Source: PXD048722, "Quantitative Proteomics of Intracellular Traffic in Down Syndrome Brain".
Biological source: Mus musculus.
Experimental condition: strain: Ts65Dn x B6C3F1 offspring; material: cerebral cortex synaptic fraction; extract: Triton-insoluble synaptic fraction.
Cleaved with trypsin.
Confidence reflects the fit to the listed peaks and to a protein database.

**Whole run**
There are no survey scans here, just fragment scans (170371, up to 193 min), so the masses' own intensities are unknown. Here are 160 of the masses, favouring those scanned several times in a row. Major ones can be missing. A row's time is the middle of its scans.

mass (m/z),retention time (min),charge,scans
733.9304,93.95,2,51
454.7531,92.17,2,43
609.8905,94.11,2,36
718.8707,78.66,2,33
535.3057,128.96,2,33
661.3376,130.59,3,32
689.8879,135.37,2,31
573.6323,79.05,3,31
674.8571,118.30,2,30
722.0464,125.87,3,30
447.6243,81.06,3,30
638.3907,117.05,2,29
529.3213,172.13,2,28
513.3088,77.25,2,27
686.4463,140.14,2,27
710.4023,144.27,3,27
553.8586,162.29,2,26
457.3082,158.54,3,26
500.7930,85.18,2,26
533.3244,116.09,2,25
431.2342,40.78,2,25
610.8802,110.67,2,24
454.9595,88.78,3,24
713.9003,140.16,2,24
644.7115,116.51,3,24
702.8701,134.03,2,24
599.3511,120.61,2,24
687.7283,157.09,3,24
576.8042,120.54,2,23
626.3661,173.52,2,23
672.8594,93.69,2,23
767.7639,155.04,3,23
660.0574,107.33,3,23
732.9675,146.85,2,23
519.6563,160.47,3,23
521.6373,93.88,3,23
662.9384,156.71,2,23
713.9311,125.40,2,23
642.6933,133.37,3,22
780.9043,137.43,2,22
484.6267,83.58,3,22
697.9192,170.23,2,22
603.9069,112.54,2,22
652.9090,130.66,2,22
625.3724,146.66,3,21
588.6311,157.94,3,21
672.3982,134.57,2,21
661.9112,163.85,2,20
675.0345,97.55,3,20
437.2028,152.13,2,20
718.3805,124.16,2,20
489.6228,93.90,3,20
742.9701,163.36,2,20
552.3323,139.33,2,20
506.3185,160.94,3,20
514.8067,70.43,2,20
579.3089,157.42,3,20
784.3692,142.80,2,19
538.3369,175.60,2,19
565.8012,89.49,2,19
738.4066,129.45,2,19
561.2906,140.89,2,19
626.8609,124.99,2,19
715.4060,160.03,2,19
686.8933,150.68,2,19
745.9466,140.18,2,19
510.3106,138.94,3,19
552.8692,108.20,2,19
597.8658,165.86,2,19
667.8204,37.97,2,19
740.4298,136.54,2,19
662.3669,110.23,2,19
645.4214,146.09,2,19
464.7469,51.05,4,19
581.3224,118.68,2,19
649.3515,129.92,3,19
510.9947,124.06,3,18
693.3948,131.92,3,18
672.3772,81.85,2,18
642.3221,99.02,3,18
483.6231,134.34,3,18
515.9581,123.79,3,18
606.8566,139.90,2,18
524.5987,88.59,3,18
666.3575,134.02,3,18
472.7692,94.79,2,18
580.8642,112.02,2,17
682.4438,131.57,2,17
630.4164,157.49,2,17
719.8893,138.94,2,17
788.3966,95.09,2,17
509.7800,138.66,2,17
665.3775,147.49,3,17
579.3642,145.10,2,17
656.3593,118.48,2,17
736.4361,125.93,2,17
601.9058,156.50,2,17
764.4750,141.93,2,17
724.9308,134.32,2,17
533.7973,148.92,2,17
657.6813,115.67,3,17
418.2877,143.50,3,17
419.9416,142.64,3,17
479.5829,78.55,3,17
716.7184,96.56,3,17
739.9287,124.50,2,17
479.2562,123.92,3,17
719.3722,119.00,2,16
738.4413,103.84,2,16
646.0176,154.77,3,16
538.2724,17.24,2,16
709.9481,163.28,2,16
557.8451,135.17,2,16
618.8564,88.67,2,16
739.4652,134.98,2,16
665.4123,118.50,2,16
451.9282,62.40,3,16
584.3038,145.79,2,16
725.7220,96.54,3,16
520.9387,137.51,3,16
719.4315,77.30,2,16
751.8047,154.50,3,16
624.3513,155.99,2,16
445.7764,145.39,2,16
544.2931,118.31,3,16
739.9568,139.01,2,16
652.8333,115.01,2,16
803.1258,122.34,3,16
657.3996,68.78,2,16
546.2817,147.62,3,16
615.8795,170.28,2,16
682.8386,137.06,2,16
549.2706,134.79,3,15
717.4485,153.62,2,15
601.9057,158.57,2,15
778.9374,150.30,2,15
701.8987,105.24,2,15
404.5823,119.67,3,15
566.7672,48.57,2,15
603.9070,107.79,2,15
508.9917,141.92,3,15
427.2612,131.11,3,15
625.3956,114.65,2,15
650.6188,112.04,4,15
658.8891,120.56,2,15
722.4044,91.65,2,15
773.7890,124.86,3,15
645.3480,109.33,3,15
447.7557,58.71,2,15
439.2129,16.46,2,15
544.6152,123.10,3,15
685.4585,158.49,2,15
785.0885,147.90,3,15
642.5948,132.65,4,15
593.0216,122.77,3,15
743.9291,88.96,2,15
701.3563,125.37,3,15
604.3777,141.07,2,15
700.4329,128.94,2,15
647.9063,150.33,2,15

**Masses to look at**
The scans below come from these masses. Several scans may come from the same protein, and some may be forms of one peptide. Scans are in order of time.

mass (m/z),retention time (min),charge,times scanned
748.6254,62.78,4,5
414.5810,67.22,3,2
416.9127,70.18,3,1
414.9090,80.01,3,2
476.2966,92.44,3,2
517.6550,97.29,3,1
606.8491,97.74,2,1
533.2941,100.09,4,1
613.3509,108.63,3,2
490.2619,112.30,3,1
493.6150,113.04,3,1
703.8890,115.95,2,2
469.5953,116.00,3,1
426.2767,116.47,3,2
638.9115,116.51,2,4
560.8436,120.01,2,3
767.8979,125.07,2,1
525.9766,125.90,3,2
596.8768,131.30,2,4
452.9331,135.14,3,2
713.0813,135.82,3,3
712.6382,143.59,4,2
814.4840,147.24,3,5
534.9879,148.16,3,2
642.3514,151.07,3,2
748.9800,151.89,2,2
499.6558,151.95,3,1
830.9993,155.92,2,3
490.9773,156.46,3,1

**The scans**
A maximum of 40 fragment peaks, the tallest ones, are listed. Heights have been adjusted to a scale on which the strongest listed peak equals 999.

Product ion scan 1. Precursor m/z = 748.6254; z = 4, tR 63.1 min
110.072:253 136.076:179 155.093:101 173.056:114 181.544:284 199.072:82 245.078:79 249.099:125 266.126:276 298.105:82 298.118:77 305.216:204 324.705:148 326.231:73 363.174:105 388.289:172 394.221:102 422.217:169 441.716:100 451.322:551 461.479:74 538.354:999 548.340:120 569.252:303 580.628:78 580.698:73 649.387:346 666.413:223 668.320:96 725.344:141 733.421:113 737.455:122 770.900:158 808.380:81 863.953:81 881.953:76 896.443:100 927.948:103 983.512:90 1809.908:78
Fragment annotation:
451.322,y1 +K[+304.2071]
538.354,y2 +S
666.413,y3 +Q
737.455,y4 +A
266.126,b2 +HQ
422.217,b4 +GV
569.252,b5 +M[+15.9949]
668.320,b6 +V
725.344,b7 +G
363.174,b7++
649.387,y3-NH3
324.705,y3-H2O++
249.099,b2-NH3
394.221,a4
173.056,internal GD
245.078,internal DE
548.340,internal K[+304.2071]D
733.421,internal GQK[+304.2071]D
110.072,H immonium
136.076,Y immonium
305.216,intact tag
Best candidate: HQGVM[+15.9949]VGMGQK[+304.2071]DCYVGDEAQSK[+304.2071], fairly high, 90%

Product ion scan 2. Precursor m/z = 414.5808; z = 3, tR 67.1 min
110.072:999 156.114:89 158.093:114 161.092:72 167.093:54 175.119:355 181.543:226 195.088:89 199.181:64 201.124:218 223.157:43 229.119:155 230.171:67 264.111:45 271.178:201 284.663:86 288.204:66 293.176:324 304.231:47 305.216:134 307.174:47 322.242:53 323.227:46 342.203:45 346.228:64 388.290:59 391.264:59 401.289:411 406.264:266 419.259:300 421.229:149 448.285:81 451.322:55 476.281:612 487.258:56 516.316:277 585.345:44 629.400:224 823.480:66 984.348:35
Fragment annotation:
175.119,y1 +R
288.204,y2 +I
401.289,y3 +I
516.316,y4 +D
629.400,y5 +I
823.480,y7 +GH
419.259,b1 +[+304.2071]-N
476.281,b2 +G
307.174,b3++ +H
421.229,b5++ +ID
158.093,y1-NH3
271.178,y2-NH3
391.264,a1
448.285,a2
585.345,a3
167.093,internal GH-CO
195.088,internal GH
201.124,internal ID-CO
229.119,internal ID
342.203,internal IDI
110.072,H immonium
305.216,intact tag
Best candidate: [+304.2071]-NGHIDIIR, high, 99%

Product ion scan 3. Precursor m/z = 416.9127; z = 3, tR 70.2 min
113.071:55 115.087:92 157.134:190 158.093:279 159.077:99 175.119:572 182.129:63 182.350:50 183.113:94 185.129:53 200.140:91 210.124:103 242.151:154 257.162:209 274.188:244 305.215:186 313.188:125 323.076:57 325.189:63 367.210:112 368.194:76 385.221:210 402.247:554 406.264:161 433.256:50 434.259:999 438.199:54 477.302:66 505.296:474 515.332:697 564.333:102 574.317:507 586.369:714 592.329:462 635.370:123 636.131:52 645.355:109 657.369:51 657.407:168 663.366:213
Fragment annotation:
175.119,y1 +R
274.188,y2 +V
402.247,y3 +Q
515.332,y4 +L
586.369,y5 +A
657.407,y6 +A
434.259,b1 +[+304.2071]-E
505.296,b2 +A
592.329,b3 +S
663.366,b4 +A
158.093,y1-NH3
257.162,y2-NH3
385.221,y3-NH3
574.317,b3-H2O
645.355,b4-H2O
406.264,a1
477.302,a2
564.333,a3
635.370,a4
157.134,internal AL-CO
159.077,internal AS
185.129,internal AL
242.151,internal LQ
313.188,internal ALQ
305.215,intact tag
Best candidate: [+304.2071]-EASAALQVR, high, 99%

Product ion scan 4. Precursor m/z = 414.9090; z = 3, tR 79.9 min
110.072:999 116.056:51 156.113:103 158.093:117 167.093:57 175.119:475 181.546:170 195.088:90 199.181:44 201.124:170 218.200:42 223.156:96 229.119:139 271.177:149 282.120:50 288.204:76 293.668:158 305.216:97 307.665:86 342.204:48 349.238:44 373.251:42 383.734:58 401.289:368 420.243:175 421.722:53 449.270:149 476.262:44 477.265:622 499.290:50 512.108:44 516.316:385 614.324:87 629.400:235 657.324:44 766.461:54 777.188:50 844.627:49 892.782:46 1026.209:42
Relative to scan 2, the neutral mass is about 0.98 Da heavier. The peaks in common include that scan's y1, y2, y3, y4 and y5. Shifted by that mass, divided by the ion's charge: scan 2's b1 to 420.243, b2 to 477.265, b3++ to 307.665, b5++ to 421.722.
Fragment annotation:
175.119,y1 +R
288.204,y2 +I
401.289,y3 +I
516.316,y4 +D
629.400,y5 +I
766.461,y6 +H
383.734,y6++
420.243,b1 +[+304.2071]-N[+0.9840]
477.265,b2 +G
614.324,b3 +H
307.665,b3++
421.722,b5++ +ID
158.093,y1-NH3
271.177,y2-NH3
499.290,y4-NH3
449.270,a2
167.093,internal GH-CO
195.088,internal GH
201.124,internal ID-CO
229.119,internal ID
342.204,internal IDI
110.072,H immonium
305.216,intact tag
Best candidate: [+304.2071]-N[+0.9840]GHIDIIR, high, 99%

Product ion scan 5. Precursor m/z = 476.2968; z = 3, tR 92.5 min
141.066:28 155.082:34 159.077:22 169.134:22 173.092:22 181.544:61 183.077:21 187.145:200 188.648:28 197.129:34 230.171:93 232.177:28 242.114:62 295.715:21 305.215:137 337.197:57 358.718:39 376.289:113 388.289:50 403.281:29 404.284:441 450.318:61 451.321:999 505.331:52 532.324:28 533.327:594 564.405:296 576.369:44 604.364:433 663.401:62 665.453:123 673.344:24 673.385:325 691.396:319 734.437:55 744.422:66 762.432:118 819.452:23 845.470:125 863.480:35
Fragment annotation:
451.321,y1 +K[+304.2071]
564.405,y2 +L
665.453,y3 +T
404.284,b1 +[+304.2071]-V
533.327,b2 +E
604.364,b3 +A
691.396,b4 +S
762.432,b5 +A
863.480,b6 +T
673.385,b4-H2O
744.422,b5-H2O
845.470,b6-H2O
376.289,a1
505.331,a2
576.369,a3
663.401,a4
734.437,a5
141.066,internal AS-H2O
155.082,internal AT-H2O
159.077,internal AS
173.092,internal AT
305.215,intact tag
Best candidate: [+304.2071]-VEASATLK[+304.2071], high, 99%

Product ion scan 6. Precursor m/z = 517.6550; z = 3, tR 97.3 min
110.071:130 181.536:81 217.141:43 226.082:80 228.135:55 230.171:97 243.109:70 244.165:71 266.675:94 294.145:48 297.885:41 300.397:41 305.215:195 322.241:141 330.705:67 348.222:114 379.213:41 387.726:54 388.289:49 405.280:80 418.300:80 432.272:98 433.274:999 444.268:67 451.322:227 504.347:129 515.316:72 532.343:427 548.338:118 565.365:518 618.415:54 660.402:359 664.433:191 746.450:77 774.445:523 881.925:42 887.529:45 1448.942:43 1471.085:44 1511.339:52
Fragment annotation:
451.322,y1 +K[+304.2071]
565.365,y2 +N
664.433,y3 +V
433.274,b1 +[+304.2071]-Q
532.343,b2 +V
660.402,b3 +Q
774.445,b4 +N
887.529,b5 +L
548.338,y2-NH3
515.316,b2-NH3
405.280,a1
504.347,a2
746.450,a4
228.135,internal VQ
243.109,internal QN
305.215,intact tag
Best candidate: [+304.2071]-QVQNLVNK[+304.2071], high, 99%

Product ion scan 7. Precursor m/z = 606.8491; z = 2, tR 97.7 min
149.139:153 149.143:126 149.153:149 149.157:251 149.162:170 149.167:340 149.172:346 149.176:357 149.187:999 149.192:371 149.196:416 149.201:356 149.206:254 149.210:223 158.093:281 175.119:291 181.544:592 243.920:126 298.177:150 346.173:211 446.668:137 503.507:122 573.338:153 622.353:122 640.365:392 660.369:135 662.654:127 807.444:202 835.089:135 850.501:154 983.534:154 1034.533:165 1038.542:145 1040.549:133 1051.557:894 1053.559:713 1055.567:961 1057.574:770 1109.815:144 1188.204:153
Fragment annotation:
175.119,y1 +R
573.338,y5
660.369,y6 +S
807.444,y7 +F
640.365,b3 +[+304.2071]-TFS
850.501,b5 +PL
158.093,y1-NH3
346.173,y3-NH3
622.353,b3-H2O
Best candidate: [+304.2071]-TFSPLSTR, fairly high, 90%

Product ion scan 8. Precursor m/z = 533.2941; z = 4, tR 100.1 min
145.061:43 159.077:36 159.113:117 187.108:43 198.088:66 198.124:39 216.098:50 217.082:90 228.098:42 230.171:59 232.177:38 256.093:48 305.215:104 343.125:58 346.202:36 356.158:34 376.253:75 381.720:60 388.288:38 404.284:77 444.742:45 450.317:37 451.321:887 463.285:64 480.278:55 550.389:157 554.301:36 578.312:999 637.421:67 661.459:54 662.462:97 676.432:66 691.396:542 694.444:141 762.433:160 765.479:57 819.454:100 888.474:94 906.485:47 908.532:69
Fragment annotation:
451.321,y1 +K[+304.2071]
550.389,y2 +V
637.421,y3 +S
694.444,y4 +G
765.479,y5 +A
376.253,b1 +[+304.2071]-A
463.285,b2 +S
578.312,b3 +D
691.396,b4 +L
762.433,b5 +A
819.454,b6 +G
906.485,b7 +S
676.432,y4-H2O
554.301,y9-H2O++
888.474,b7-H2O
145.061,internal GS
159.077,internal TG
159.113,internal SV-CO
187.108,internal SV
198.088,internal AGS-H2O
216.098,internal AGS
217.082,internal DT
305.215,intact tag
Best candidate: [+304.2071]-ASDLAGSVDTGSAGSVK[+304.2071], high, 99%

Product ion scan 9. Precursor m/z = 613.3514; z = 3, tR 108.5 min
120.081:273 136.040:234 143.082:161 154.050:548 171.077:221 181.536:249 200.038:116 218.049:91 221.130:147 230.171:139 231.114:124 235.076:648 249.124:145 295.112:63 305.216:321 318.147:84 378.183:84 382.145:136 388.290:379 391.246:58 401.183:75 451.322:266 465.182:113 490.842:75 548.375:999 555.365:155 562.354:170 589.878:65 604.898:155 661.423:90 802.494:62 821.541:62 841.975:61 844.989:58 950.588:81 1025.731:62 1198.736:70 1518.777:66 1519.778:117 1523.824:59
Fragment annotation:
451.322,y1 +K[+304.2071]
548.375,y2 +P
490.842,y3++ +K[+304.2071]
555.365,y4++ +E
604.898,y5++ +V
802.494,y8++ +FTF
235.076,b2 +SM[+15.9949]
382.145,b3 +F
171.077,b2-CH4SO
318.147,b3-CH4SO
465.182,b4-H2O
221.130,internal FT-CO
231.114,internal FT-H2O
249.124,internal FT
295.112,internal M[+15.9949]F
562.354,internal EK[+304.2071]
661.423,internal VEK[+304.2071]
120.081,F immonium
305.216,intact tag
Best candidate: SM[+15.9949]FTFVEK[+304.2071]PK[+304.2071], high, 99%

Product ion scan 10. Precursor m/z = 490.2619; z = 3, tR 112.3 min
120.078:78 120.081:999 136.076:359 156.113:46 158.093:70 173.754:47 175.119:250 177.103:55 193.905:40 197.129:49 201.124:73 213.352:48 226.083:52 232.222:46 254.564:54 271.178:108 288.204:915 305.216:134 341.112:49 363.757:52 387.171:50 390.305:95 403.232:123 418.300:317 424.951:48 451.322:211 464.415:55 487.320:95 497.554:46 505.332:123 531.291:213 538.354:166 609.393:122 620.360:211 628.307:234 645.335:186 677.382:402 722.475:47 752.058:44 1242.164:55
Fragment annotation:
175.119,y1 +R
288.204,y2 +L
403.232,y3 +D
531.291,y5 +GA
645.335,y6 +N
418.300,b1 +[+304.2071]-L
505.332,b2 +S
620.360,b3 +D
677.382,b4 +G
158.093,y1-NH3
271.178,y2-NH3
628.307,y6-NH3
487.320,b2-H2O
390.305,a1
120.081,F immonium
305.216,intact tag
Best candidate: [+304.2071]-LSDGFNGADLR, high, 99%

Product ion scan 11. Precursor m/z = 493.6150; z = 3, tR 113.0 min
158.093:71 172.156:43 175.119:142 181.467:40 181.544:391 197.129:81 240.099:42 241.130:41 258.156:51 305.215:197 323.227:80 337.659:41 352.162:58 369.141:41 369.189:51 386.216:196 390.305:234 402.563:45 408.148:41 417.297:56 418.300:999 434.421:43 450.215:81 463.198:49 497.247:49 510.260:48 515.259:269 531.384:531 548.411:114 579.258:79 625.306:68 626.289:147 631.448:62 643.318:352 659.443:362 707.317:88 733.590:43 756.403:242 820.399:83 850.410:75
Fragment annotation:
175.119,y1 +R
450.215,y3 +QM[+15.9949]
579.258,y4 +E
707.317,y5 +Q
820.399,y6 +L
418.300,b1 +[+304.2071]-L
531.384,b2 +L
659.443,b3 +Q
158.093,y1-NH3
258.156,y2-CH4SO
386.216,y3-CH4SO
515.259,y4-CH4SO
643.318,y5-CH4SO
756.403,y6-CH4SO
390.305,a1
631.448,a3
305.215,intact tag
Best candidate: [+304.2071]-LLQLQEQM[+15.9949]R, high, 99%

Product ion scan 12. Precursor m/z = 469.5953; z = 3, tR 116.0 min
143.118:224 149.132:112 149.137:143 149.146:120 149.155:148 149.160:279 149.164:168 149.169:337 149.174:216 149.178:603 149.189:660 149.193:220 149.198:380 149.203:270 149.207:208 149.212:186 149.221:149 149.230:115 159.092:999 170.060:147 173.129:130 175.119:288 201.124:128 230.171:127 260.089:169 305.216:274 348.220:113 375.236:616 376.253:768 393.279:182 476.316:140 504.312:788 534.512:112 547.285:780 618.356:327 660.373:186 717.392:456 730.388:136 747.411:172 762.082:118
Fragment annotation:
175.119,y1 +R
375.236,y3 +SI
547.285,y5 +GD
660.373,y6 +I
717.392,y7 +G
376.253,b1 +[+304.2071]-A
504.312,b2 +Q
747.411,b4 +WG
730.388,b4-NH3
476.316,a2
173.129,internal SI-CO
201.124,internal SI
260.089,internal GDS
159.092,W immonium
305.216,intact tag
Best candidate: [+304.2071]-AQWGIGDSIR, high, 99%

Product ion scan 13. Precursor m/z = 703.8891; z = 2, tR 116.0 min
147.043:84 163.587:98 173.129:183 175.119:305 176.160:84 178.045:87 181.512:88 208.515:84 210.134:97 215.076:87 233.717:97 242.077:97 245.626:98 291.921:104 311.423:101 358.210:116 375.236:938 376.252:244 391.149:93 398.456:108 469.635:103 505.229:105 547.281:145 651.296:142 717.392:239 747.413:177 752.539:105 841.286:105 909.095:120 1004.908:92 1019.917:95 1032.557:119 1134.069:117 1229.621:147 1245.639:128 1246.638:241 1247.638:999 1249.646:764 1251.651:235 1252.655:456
Same neutral mass as scan 12, at another charge and at about the same time. Shared peaks include scan 12's b1, b4, y1, y3, y5 and y7.
Fragment annotation:
175.119,y1 +R
375.236,y3 +SI
547.281,y5 +GD
717.392,y7 +GI
376.252,b1 +[+304.2071]-A
747.413,b4 +QWG
1032.557,b7 +IGD
358.210,y3-NH3
Best candidate: [+304.2071]-AQWGIGDSIR, high, 99%

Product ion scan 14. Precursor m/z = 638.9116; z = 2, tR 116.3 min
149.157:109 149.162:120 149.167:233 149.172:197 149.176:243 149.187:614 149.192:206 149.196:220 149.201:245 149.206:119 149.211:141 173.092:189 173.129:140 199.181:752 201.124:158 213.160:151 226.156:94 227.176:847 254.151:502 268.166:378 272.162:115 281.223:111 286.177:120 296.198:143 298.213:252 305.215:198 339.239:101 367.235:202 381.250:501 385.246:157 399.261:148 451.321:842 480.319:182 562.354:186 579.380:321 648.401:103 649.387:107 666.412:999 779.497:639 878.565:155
Fragment annotation:
451.321,y1 +K[+304.2071]
579.380,y2 +Q
666.412,y3 +S
779.497,y4 +L
878.565,y5 +V
227.176,b2 +LL
298.213,b3 +A
399.261,b4 +T
562.354,y2-NH3
648.401,y3-H2O
649.387,y3-NH3
381.250,b4-H2O
480.319,b5-H2O
199.181,a2
173.092,internal AT
173.129,internal TV-CO
201.124,internal TV
213.160,internal VL
254.151,internal ATV-H2O
268.166,internal LAT-H2O
272.162,internal ATV
286.177,internal LAT
385.246,internal LATV
305.215,intact tag
Best candidate: LLATVLSQK[+304.2071], high, 99%

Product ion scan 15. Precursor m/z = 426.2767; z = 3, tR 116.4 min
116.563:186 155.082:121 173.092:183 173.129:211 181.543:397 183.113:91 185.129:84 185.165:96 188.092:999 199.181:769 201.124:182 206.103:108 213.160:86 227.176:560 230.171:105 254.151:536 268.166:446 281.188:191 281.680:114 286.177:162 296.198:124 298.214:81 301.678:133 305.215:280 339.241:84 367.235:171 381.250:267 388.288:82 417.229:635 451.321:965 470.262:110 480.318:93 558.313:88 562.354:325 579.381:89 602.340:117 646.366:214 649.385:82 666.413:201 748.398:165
The same neutral mass as scan 14, in a different charge state and at about the same time. Recurring here: scan 14's b2, b3, y1, y2 and y3.
Fragment annotation:
451.321,y1 +K[+304.2071]
579.381,y2 +Q
666.413,y3 +S
227.176,b2 +LL
298.214,b3 +A
562.354,y2-NH3
281.680,y2-NH3++
649.385,y3-NH3
381.250,b4-H2O
480.318,b5-H2O
199.181,a2
268.166,internal LAT-H2O
286.177,internal LAT
305.215,intact tag
Best candidate: LLATVLSQK[+304.2071], high, 99%

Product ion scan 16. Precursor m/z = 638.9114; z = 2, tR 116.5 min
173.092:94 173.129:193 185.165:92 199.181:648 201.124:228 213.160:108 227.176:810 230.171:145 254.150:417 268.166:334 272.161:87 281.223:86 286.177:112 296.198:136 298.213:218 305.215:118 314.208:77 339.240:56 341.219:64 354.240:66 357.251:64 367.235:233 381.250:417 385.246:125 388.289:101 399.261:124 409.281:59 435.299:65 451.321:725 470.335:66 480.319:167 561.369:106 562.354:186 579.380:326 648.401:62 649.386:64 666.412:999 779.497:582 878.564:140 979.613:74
Same neutral mass as scan 15, at another charge and at about the same time. The peaks in common include scan 15's b2, b3, y1, y2 and y3.
Fragment annotation:
451.321,y1 +K[+304.2071]
579.380,y2 +Q
666.412,y3 +S
779.497,y4 +L
878.564,y5 +V
979.613,y6 +T
227.176,b2 +LL
298.213,b3 +A
399.261,b4 +T
561.369,y2-H2O
562.354,y2-NH3
648.401,y3-H2O
649.386,y3-NH3
381.250,b4-H2O
480.319,b5-H2O
199.181,a2
173.092,internal AT
173.129,internal TV-CO
185.165,internal VL-CO
201.124,internal TV
213.160,internal VL
254.150,internal ATV-H2O
268.166,internal LAT-H2O
272.161,internal ATV
286.177,internal LAT
296.198,internal TVL-H2O
314.208,internal TVL
385.246,internal LATV
305.215,intact tag
Best candidate: LLATVLSQK[+304.2071], high, 99%

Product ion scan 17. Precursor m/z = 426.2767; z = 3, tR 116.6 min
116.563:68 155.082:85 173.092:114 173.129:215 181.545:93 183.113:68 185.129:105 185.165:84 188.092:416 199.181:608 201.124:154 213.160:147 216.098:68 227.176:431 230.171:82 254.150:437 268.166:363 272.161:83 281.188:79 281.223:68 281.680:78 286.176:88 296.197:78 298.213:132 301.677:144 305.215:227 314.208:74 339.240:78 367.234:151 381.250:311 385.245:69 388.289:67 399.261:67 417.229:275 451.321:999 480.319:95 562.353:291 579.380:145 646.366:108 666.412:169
The same precursor as scan 15 and at about the same time. Shared peaks include scan 15's b2, b3, y1, y2 and y3.
Fragment annotation:
451.321,y1 +K[+304.2071]
579.380,y2 +Q
666.412,y3 +S
227.176,b2 +LL
298.213,b3 +A
399.261,b4 +T
562.353,y2-NH3
281.680,y2-NH3++
381.250,b4-H2O
480.319,b5-H2O
199.181,a2
155.082,internal AT-H2O
173.092,internal AT
173.129,internal TV-CO
183.113,internal TV-H2O
185.129,internal LA
185.165,internal VL-CO
201.124,internal TV
213.160,internal VL
216.098,internal SQ
254.150,internal ATV-H2O
268.166,internal LAT-H2O
272.161,internal ATV
286.176,internal LAT
296.197,internal TVL-H2O
314.208,internal TVL
385.245,internal LATV
305.215,intact tag
Best candidate: LLATVLSQK[+304.2071], high, 99%

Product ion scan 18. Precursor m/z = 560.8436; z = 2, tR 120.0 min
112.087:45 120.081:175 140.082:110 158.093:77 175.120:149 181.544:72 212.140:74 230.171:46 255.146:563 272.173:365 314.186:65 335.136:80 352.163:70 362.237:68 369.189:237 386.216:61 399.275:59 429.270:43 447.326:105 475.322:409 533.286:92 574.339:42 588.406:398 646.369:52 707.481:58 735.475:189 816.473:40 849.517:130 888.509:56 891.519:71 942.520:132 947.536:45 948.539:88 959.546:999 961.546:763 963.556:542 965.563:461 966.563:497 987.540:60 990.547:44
Fragment annotation:
175.120,y1 +R
272.173,y2 +P
386.216,y3 +N
533.286,y4 +F
646.369,y5 +I
362.237,b1 +[+304.2071]-G
475.322,b2 +L
588.406,b3 +I
735.475,b4 +F
849.517,b5 +N
158.093,y1-NH3
255.146,y2-NH3
369.189,y3-NH3
447.326,a2
707.481,a4
112.087,R-NH3 immonium
120.081,F immonium
Best candidate: [+304.2071]-GLIFNPR, high, 99%

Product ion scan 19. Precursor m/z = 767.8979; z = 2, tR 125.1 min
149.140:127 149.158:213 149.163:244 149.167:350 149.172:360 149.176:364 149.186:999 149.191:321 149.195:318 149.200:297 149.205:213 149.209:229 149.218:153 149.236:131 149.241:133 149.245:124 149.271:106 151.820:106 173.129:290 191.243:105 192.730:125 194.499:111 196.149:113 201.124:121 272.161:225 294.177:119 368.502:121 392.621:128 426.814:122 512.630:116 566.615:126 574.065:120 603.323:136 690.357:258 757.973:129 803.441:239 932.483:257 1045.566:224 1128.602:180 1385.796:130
Fragment annotation:
690.357,y8
803.441,y9 +L
1045.566,y11 +LE
201.124,b2 +SI
272.161,b3 +A
603.323,b6 +AM[+15.9949]L
932.483,b9 +ELS
1128.602,y12-CH4SO
173.129,a2
Best candidate: SIAAM[+15.9949]LELSSIGGGGR, fairly high, 90%

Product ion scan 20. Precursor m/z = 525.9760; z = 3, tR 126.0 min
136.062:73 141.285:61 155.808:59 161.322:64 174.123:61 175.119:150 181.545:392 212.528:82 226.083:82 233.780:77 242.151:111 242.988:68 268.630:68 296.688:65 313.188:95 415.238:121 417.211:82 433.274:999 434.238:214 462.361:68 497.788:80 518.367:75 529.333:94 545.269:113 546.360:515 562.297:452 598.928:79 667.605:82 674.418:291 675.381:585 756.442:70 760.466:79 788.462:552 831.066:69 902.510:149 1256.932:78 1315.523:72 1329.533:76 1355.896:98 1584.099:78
Fragment annotation:
175.119,y1 +R
434.238,y4 +ATS
562.297,y5 +Q
675.381,y6 +I
902.510,y8 +NI
433.274,b1 +[+304.2071]-Q
546.360,b2 +L
674.418,b3 +Q
788.462,b4 +N
417.211,y4-NH3
545.269,y5-NH3
529.333,b2-NH3
518.367,a2
760.466,a4
242.151,internal LQ
313.188,internal IQA
Best candidate: [+304.2071]-QLQNIIQATSR, high, 99%

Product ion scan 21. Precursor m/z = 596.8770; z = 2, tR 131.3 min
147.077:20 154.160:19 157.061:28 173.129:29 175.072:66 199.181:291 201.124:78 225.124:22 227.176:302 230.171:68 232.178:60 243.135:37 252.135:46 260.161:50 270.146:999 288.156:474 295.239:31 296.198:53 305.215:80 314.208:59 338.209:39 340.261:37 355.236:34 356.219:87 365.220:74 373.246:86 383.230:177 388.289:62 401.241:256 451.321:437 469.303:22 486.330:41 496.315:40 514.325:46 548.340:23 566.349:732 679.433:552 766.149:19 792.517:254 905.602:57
Fragment annotation:
451.321,y1 +K[+304.2071]
566.349,y2 +D
679.433,y3 +I
792.517,y4 +L
905.602,y5 +L
175.072,b2 +SS
288.156,b3 +I
401.241,b4 +L
514.325,b5 +L
548.340,y2-H2O
157.061,b2-H2O
270.146,b3-H2O
383.230,b4-H2O
496.315,b5-H2O
147.077,a2
260.161,a3
373.246,a4
486.330,a5
173.129,internal SI-CO
199.181,internal IL-CO
201.124,internal SI
227.176,internal IL
296.198,internal SIL-H2O
314.208,internal SIL
340.261,internal ILL
305.215,intact tag
Best candidate: SSILLIDK[+304.2071], high, 99%

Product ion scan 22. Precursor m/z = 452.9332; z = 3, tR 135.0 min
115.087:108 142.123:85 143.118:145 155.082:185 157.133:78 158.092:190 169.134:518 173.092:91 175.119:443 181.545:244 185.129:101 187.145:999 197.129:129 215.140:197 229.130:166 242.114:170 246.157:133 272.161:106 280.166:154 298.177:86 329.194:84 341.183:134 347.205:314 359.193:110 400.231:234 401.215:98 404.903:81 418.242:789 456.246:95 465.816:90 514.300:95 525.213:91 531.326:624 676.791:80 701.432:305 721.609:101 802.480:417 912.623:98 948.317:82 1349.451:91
Fragment annotation:
175.119,y1 +R
246.157,y2 +A
347.205,y3 +T
418.242,y4 +A
531.326,y5 +L
701.432,y7 +GL
802.480,y8 +T
215.140,b2 +TL
359.193,b4 +SG
456.246,b5 +P
158.092,y1-NH3
229.130,y2-NH3
329.194,y3-H2O
400.231,y4-H2O
401.215,y4-NH3
514.300,y5-NH3
197.129,b2-H2O
341.183,b4-H2O
187.145,a2
155.082,internal GP
157.133,internal LA-CO
173.092,internal AT
185.129,internal LA
242.114,internal SGP
272.161,internal TGL
280.166,internal PVT-H2O
298.177,internal PVT
Best candidate: TLSGPVTGLLATAR, high, 99%

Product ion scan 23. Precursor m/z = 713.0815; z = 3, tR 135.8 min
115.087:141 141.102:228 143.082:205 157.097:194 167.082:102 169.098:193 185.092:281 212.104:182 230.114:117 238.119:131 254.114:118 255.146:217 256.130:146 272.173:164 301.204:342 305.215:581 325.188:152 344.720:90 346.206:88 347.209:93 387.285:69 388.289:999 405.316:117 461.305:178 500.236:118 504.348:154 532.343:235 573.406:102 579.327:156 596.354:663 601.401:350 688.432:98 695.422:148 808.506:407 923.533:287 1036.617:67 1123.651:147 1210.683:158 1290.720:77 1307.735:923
Fragment annotation:
272.173,y2 +PR
596.354,y5 +PNL
695.422,y6 +V
808.506,y7 +L
923.533,y8 +D
1036.617,y9 +L
1123.651,y10 +S
1210.683,y11 +S
1307.735,y12 +P
143.082,b2 +AA
230.114,b3 +S
255.146,y2-NH3
579.327,y5-NH3
1290.720,y12-NH3
212.104,b3-H2O
115.087,a2
141.102,internal PA-CO
157.097,internal SP-CO
167.082,internal SP-H2O
169.098,internal PA
185.092,internal SP
238.119,internal ASP-H2O
256.130,internal ASP
325.188,internal PNL
500.236,internal PSSLD
504.348,internal AK[+304.2071]
601.401,internal PAK[+304.2071]
688.432,internal SPAK[+304.2071]
305.215,intact tag
Best candidate: AASPAK[+304.2071]PSSLDLVPNLPR, high, 99%

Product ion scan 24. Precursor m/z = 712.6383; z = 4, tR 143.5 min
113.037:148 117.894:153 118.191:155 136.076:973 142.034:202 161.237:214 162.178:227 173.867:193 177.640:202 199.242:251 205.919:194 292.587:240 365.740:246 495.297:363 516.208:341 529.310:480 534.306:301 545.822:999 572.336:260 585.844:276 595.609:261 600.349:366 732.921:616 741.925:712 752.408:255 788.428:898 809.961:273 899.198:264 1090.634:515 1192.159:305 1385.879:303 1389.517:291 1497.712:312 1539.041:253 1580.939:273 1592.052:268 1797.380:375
Fragment annotation:
529.310,y5
600.349,y6 +A
788.428,y8 +ST
495.297,b6++
1090.634,b7 +T
545.822,b7++
741.925,b11++
732.921,b11-H2O++
136.076,Y immonium
Best candidate: [+304.2071]-RPLGNFTPPPTYAETLSTAPVASR, fairly high, 90%

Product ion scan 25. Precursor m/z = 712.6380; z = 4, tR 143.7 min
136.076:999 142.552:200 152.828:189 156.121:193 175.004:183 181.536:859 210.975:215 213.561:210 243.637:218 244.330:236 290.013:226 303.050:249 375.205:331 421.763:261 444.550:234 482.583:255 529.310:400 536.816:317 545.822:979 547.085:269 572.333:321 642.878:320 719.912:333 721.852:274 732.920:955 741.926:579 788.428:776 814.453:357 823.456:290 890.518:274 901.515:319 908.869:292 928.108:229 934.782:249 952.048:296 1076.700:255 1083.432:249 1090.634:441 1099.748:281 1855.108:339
Same precursor as scan 24 and at about the same time. The peaks in common include scan 24's b7, b7++, b11++, y5 and y8.
Fragment annotation:
529.310,y5
788.428,y8 +STA
901.515,y9 +L
421.763,b5++
1090.634,b7 +FT
545.822,b7++
642.878,b9++ +PP
741.926,b11++ +PT
823.456,b12++ +Y
536.816,b7-H2O++
732.920,b11-H2O++
814.453,b12-H2O++
136.076,Y immonium
Best candidate: [+304.2071]-RPLGNFTPPPTYAETLSTAPVASR, fairly high, 90%

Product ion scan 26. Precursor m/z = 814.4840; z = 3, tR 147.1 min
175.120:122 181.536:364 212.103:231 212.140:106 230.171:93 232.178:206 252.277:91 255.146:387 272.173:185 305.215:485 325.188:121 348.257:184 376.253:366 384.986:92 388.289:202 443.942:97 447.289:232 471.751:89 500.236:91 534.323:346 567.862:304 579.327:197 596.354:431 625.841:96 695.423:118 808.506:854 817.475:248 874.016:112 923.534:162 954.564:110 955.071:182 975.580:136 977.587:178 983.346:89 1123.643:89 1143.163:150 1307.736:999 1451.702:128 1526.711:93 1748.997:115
Compared with scan 23, the neutral mass is about 304.21 Da heavier. Recurring here: that scan's y2, y5, y6, y7, y8, y10 and y12. Shifted by that mass: that scan's b2 to 447.289, b3 to 534.323.
Fragment annotation:
175.120,y1 +R
272.173,y2 +P
596.354,y5 +PNL
695.423,y6 +V
808.506,y7 +L
923.534,y8 +D
1123.643,y10 +SL
1307.736,y12 +PS
954.564,y15++ +PAK[+304.2071]
376.253,b1 +[+304.2071]-A
447.289,b2 +A
534.323,b3 +S
567.862,b6++ +PAK[+304.2071]
817.475,b11++
874.016,b12++ +L
255.146,y2-NH3
579.327,y5-NH3
348.257,a1
212.103,internal PN
325.188,internal PNL
500.236,internal PSSLD
305.215,intact tag
955.071,y15++ M+1
Best candidate: [+304.2071]-AASPAK[+304.2071]PSSLDLVPNLPR, high, 99%

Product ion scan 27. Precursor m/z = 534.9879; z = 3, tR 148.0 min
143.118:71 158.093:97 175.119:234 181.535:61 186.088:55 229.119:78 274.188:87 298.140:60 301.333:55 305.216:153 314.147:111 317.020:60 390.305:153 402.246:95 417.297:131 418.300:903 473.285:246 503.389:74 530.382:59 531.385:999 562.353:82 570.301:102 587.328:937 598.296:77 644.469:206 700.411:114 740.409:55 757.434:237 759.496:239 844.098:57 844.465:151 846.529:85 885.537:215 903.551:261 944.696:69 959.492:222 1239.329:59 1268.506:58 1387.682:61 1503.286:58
Fragment annotation:
175.119,y1 +R
274.188,y2 +V
402.246,y3 +Q
473.285,y4 +A
587.328,y5 +N
700.411,y6 +I
757.434,y7 +G
844.465,y8 +S
959.492,y9 +D
418.300,b1 +[+304.2071]-L
531.385,b2 +L
644.469,b3 +L
759.496,b4 +D
846.529,b5 +S
903.551,b6 +G
158.093,y1-NH3
570.301,y5-NH3
740.409,y7-NH3
885.537,b6-H2O
390.305,a1
503.389,a2
186.088,internal NA
229.119,internal LD
314.147,internal NAQ
305.216,intact tag
Best candidate: [+304.2071]-LLLDSGINAQVR, high, 99%

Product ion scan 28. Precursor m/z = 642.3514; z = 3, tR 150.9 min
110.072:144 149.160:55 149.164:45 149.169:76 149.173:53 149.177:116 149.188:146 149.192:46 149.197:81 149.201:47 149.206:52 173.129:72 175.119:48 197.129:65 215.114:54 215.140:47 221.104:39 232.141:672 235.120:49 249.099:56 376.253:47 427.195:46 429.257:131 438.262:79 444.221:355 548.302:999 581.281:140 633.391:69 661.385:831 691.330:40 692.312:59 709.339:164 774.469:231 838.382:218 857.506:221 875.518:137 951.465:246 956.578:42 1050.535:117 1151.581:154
Fragment annotation:
175.119,y1 +R
232.141,y2 +G
444.221,y4 +PD
581.281,y5 +H
709.339,y6 +Q
838.382,y7 +E
951.465,y8 +L
1050.535,y9 +V
1151.581,y10 +T
376.253,b1 +[+304.2071]-A
548.302,b3 +GD
661.385,b4 +I
774.469,b5 +I
875.518,b6 +T
215.114,y2-NH3
427.195,y4-NH3
691.330,y6-H2O
692.312,y6-NH3
857.506,b6-H2O
956.578,b7-H2O
633.391,a4
197.129,internal IT-H2O
215.140,internal IT
235.120,internal HP
110.072,H immonium
Best candidate: [+304.2071]-AGDIITVLEQHPDGR, high, 99%

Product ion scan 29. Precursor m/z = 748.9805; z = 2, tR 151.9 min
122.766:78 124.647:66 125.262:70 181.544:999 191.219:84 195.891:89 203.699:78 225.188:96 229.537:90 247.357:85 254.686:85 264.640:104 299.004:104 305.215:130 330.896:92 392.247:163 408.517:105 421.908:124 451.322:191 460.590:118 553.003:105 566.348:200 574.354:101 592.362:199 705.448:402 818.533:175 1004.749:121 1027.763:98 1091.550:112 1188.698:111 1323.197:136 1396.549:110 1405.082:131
Compared with scan 21, this peptide measures about 304.21 Da heavier. The peaks in common include scan 21's y1 and y2. Moved by the same mass: scan 21's b3 to 592.362, b4 to 705.448, b5 to 818.533.
Fragment annotation:
451.322,y1 +K[+304.2071]
566.348,y2 +D
392.247,b1 +[+304.2071]-S
592.362,b3 +SI
705.448,b4 +L
818.533,b5 +L
574.354,b3-H2O
305.215,intact tag
Best candidate: [+304.2071]-SSILLIDK[+304.2071], high, 99%

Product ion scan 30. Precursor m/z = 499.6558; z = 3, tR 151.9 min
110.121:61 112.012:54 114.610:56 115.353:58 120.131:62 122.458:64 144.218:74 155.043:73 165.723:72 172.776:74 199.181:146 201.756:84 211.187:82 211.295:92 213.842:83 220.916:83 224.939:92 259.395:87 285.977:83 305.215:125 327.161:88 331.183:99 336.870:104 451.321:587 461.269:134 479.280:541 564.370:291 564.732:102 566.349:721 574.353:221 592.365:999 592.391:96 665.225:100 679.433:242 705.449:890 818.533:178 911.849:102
The same neutral mass as scan 29, at another charge and at about the same time. Recurring here: that scan's b3, b4, b5, y1 and y2.
Fragment annotation:
451.321,y1 +K[+304.2071]
566.349,y2 +D
679.433,y3 +I
479.280,b2 +[+304.2071]-SS
592.365,b3 +I
705.449,b4 +L
818.533,b5 +L
461.269,b2-H2O
574.353,b3-H2O
564.370,a3
305.215,intact tag
Best candidate: [+304.2071]-SSILLIDK[+304.2071], high, 99%

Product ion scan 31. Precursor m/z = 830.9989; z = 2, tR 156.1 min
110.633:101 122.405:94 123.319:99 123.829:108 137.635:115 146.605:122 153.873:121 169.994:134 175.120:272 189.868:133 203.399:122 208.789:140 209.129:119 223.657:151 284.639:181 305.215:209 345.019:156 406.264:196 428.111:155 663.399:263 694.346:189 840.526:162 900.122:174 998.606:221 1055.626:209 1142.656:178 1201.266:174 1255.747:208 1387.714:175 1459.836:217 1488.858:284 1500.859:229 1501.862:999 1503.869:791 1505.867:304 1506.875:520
Fragment annotation:
175.120,y1 +R
998.606,y10
1055.626,y11 +G
1142.656,y12 +S
1255.747,y13 +L
406.264,b1 +[+304.2071]-T
663.399,b4 +LSG
305.215,intact tag
Best candidate: [+304.2071]-TLSGPVTGLLATAR, fairly high, 90%

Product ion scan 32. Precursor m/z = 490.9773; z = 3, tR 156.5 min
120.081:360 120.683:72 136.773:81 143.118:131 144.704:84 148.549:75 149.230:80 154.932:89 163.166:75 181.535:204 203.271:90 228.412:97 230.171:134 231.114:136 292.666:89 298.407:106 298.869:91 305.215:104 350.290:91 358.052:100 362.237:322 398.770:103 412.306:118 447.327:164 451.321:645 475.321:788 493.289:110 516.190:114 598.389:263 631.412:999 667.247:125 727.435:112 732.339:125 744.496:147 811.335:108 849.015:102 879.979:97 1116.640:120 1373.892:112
Fragment annotation:
451.321,y1 +K[+304.2071]
598.389,y2 +F
727.435,y3 +E
362.237,b1 +[+304.2071]-G
475.321,b2 +L
631.412,b4 +VG
744.496,b5 +I
447.327,a2
120.081,F immonium
305.215,intact tag
Best candidate: [+304.2071]-GLVGIEFK[+304.2071], high, 99%

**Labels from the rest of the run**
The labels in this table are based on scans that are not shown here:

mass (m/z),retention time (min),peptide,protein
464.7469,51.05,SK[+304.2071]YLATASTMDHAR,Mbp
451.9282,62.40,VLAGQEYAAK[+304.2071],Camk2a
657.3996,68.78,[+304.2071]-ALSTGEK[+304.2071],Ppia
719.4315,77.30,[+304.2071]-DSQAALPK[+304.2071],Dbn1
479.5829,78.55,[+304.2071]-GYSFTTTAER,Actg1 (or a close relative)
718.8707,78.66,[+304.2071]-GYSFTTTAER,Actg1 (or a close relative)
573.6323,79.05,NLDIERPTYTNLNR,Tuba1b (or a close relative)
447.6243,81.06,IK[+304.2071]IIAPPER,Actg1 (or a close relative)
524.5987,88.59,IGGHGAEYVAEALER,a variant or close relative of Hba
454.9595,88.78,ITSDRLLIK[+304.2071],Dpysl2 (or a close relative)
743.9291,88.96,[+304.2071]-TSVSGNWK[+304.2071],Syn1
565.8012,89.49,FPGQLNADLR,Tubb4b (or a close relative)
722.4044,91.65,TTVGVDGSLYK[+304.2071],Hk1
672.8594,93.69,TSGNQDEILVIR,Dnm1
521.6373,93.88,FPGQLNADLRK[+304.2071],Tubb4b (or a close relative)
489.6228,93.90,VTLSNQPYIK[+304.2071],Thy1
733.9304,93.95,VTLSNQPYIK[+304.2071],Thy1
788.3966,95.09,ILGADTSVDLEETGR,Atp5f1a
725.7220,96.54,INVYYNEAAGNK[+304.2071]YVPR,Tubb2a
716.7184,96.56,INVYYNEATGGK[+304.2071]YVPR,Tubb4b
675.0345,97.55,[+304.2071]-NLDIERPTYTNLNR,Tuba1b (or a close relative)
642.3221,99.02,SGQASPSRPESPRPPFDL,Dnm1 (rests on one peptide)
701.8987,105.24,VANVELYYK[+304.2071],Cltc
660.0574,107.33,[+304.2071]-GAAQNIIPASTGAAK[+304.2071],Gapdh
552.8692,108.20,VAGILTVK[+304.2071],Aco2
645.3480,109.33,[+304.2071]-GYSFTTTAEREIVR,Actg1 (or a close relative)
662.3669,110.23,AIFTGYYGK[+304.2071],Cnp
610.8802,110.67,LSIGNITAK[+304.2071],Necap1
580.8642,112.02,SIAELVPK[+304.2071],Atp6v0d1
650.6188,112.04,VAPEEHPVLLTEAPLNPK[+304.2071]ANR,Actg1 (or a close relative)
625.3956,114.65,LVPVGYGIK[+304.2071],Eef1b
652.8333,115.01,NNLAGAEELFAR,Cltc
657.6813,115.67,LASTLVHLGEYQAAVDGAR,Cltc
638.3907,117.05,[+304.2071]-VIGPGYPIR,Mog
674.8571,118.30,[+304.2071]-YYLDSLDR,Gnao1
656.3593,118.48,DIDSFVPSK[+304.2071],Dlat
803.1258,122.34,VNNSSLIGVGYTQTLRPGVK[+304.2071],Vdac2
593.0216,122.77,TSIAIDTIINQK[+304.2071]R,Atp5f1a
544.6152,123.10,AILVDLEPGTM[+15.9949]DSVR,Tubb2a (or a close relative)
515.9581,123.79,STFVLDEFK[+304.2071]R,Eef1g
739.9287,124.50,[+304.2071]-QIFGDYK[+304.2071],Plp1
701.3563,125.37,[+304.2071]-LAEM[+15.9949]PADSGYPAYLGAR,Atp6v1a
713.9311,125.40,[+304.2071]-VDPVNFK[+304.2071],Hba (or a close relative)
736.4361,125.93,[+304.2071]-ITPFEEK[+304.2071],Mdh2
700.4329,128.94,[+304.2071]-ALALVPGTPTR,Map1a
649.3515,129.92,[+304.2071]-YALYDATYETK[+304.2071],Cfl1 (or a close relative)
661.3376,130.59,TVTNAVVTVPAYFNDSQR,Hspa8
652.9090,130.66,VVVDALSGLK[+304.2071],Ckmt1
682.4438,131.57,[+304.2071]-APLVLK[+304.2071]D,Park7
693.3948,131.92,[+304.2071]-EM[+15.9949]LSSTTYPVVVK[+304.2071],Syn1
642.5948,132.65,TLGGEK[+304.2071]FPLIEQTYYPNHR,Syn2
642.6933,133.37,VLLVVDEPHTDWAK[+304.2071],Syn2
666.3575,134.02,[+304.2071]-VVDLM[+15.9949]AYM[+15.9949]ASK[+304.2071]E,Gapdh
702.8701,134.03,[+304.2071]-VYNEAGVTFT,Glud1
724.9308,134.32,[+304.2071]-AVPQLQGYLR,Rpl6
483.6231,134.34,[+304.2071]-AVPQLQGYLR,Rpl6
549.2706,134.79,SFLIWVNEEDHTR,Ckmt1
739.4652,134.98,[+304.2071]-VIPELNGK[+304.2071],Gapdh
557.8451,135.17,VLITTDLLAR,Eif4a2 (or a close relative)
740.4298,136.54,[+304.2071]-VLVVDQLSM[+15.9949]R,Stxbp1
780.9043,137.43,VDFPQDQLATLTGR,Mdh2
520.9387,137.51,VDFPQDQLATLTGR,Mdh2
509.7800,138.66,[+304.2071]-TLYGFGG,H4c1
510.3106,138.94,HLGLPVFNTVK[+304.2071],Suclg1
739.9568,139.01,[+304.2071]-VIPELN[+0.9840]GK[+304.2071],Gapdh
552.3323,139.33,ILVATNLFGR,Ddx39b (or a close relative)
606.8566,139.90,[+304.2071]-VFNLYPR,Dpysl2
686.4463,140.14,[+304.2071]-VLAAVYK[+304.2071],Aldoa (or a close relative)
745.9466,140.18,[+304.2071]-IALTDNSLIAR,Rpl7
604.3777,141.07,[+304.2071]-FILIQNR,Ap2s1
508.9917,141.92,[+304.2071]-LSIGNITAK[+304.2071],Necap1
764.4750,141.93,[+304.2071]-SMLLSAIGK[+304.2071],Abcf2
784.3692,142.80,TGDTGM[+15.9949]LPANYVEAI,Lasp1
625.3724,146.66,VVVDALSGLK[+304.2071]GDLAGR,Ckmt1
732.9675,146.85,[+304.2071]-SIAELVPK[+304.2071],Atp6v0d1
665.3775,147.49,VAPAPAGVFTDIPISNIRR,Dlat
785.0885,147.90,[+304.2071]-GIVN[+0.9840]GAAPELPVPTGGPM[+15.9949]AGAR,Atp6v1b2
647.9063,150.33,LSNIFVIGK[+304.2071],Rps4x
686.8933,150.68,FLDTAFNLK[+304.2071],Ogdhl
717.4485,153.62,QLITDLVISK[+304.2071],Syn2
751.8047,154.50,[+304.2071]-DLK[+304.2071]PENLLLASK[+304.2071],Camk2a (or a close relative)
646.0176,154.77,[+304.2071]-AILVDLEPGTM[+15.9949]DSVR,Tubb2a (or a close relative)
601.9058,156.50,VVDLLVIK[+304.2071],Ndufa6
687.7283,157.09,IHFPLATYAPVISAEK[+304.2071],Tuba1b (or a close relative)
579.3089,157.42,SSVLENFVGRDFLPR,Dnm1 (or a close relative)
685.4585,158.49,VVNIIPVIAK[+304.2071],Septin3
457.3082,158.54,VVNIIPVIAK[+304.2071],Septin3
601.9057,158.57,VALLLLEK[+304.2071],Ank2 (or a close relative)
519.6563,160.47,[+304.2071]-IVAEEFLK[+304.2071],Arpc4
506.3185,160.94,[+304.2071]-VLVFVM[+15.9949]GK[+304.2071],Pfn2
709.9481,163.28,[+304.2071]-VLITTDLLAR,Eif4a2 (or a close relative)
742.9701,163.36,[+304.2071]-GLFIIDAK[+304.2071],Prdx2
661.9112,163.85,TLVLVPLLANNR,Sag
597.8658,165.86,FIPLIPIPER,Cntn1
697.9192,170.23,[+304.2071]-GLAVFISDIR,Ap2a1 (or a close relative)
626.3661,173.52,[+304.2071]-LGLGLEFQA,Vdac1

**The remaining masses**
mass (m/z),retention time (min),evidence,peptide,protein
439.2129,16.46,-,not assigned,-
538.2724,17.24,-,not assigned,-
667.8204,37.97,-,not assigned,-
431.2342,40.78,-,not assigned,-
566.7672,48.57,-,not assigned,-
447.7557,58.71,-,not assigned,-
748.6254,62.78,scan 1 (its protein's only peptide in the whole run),HQGVM[+15.9949]VGMGQK[+304.2071]DCYVGDEAQSK[+304.2071],Actbl2 (rests on one peptide)
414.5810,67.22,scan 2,[+304.2071]-NGHIDIIR,Caskin1
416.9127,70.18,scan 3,[+304.2071]-EASAALQVR,Caskin1
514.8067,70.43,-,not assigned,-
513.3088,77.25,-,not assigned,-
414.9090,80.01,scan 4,[+304.2071]-N[+0.9840]GHIDIIR,Caskin1
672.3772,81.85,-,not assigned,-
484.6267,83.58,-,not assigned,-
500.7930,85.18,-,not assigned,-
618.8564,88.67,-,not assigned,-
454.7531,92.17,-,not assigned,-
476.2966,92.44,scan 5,[+304.2071]-VEASATLK[+304.2071],Caskin1
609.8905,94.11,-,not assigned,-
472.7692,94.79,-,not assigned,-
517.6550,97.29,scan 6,[+304.2071]-QVQNLVNK[+304.2071],Dsp
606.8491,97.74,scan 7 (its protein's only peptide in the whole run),[+304.2071]-TFSPLSTR,Nrp1 (rests on one peptide)
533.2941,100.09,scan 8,[+304.2071]-ASDLAGSVDTGSAGSVK[+304.2071],Caskin1
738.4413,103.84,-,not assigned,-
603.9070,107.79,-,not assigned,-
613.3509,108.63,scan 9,SM[+15.9949]FTFVEK[+304.2071]PK[+304.2071],Synpo
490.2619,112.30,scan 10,[+304.2071]-LSDGFNGADLR,Psmc6
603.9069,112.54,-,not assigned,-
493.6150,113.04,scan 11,[+304.2071]-LLQLQEQM[+15.9949]R,Dsp
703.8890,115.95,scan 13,[+304.2071]-AQWGIGDSIR,Sestd1
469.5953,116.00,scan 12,[+304.2071]-AQWGIGDSIR,Sestd1
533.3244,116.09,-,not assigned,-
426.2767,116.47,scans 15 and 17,LLATVLSQK[+304.2071],Caskin1
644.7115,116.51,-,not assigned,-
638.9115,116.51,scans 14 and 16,LLATVLSQK[+304.2071],Caskin1
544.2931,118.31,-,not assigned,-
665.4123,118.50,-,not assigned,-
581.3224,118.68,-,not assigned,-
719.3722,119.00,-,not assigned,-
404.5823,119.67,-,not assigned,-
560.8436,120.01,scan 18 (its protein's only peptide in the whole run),[+304.2071]-GLIFNPR,Washc5 (rests on one peptide)
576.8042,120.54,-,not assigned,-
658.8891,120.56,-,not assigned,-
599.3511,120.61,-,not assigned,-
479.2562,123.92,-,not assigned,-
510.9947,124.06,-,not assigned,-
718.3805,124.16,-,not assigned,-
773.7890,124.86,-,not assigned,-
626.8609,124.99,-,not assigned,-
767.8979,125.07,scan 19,SIAAM[+15.9949]LELSSIGGGGR,Caskin1
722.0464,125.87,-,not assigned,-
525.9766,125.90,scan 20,[+304.2071]-QLQNIIQATSR,Dsp
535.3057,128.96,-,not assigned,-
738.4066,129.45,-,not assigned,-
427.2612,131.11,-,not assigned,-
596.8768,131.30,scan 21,SSILLIDK[+304.2071],Synpo
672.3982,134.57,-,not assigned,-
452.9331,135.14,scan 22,TLSGPVTGLLATAR,Caskin1
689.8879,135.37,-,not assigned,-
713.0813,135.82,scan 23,AASPAK[+304.2071]PSSLDLVPNLPR,Synpo
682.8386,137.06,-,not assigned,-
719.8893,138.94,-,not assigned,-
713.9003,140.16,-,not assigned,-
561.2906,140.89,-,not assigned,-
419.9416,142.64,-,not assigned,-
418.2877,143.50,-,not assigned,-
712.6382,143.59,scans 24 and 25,[+304.2071]-RPLGNFTPPPTYAETLSTAPVASR,Synpo
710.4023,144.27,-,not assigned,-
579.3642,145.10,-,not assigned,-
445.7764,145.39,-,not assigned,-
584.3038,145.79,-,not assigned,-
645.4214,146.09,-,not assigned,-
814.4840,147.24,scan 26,[+304.2071]-AASPAK[+304.2071]PSSLDLVPNLPR,Synpo
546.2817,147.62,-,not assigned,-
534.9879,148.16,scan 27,[+304.2071]-LLLDSGINAQVR,Caskin1
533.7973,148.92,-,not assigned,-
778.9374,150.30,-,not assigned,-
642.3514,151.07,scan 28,[+304.2071]-AGDIITVLEQHPDGR,Caskin1
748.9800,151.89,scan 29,[+304.2071]-SSILLIDK[+304.2071],Synpo
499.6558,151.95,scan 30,[+304.2071]-SSILLIDK[+304.2071],Synpo
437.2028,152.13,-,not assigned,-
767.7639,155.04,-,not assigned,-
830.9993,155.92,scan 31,[+304.2071]-TLSGPVTGLLATAR,Caskin1
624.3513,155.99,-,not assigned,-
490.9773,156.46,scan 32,[+304.2071]-GLVGIEFK[+304.2071],Dsp
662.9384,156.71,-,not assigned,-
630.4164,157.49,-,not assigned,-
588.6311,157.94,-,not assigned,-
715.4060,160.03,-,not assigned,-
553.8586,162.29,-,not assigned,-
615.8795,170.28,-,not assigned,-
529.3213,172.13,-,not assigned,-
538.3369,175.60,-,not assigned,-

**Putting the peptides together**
- Scans 2, 3, 4, 5, 8, 14, 15, 16, 17, 19, 22, 27, 28 and 31: 9 peptides of Caskin-1 (Caskin1, Q6P9K8). These scans cover residues 199-206, 239-250, 279-287, 305-319, 414-422, 988-1020, 1067-1080 and 1120-1127 of its 1431 residues.
- Scans 6, 11, 20 and 32: 4 peptides of Desmoplakin (Dsp, E9Q557). These scans cover residues 154-162, 283-293, 446-453 and 2331-2338 of its 2883 residues.
- Scans 9, 21, 23, 24, 25, 26, 29 and 30: 4 peptides of Synaptopodin (Synpo, Q8CC35). These scans cover residues 384-391, 541-564, 610-619 and 831-848 of its 929 residues.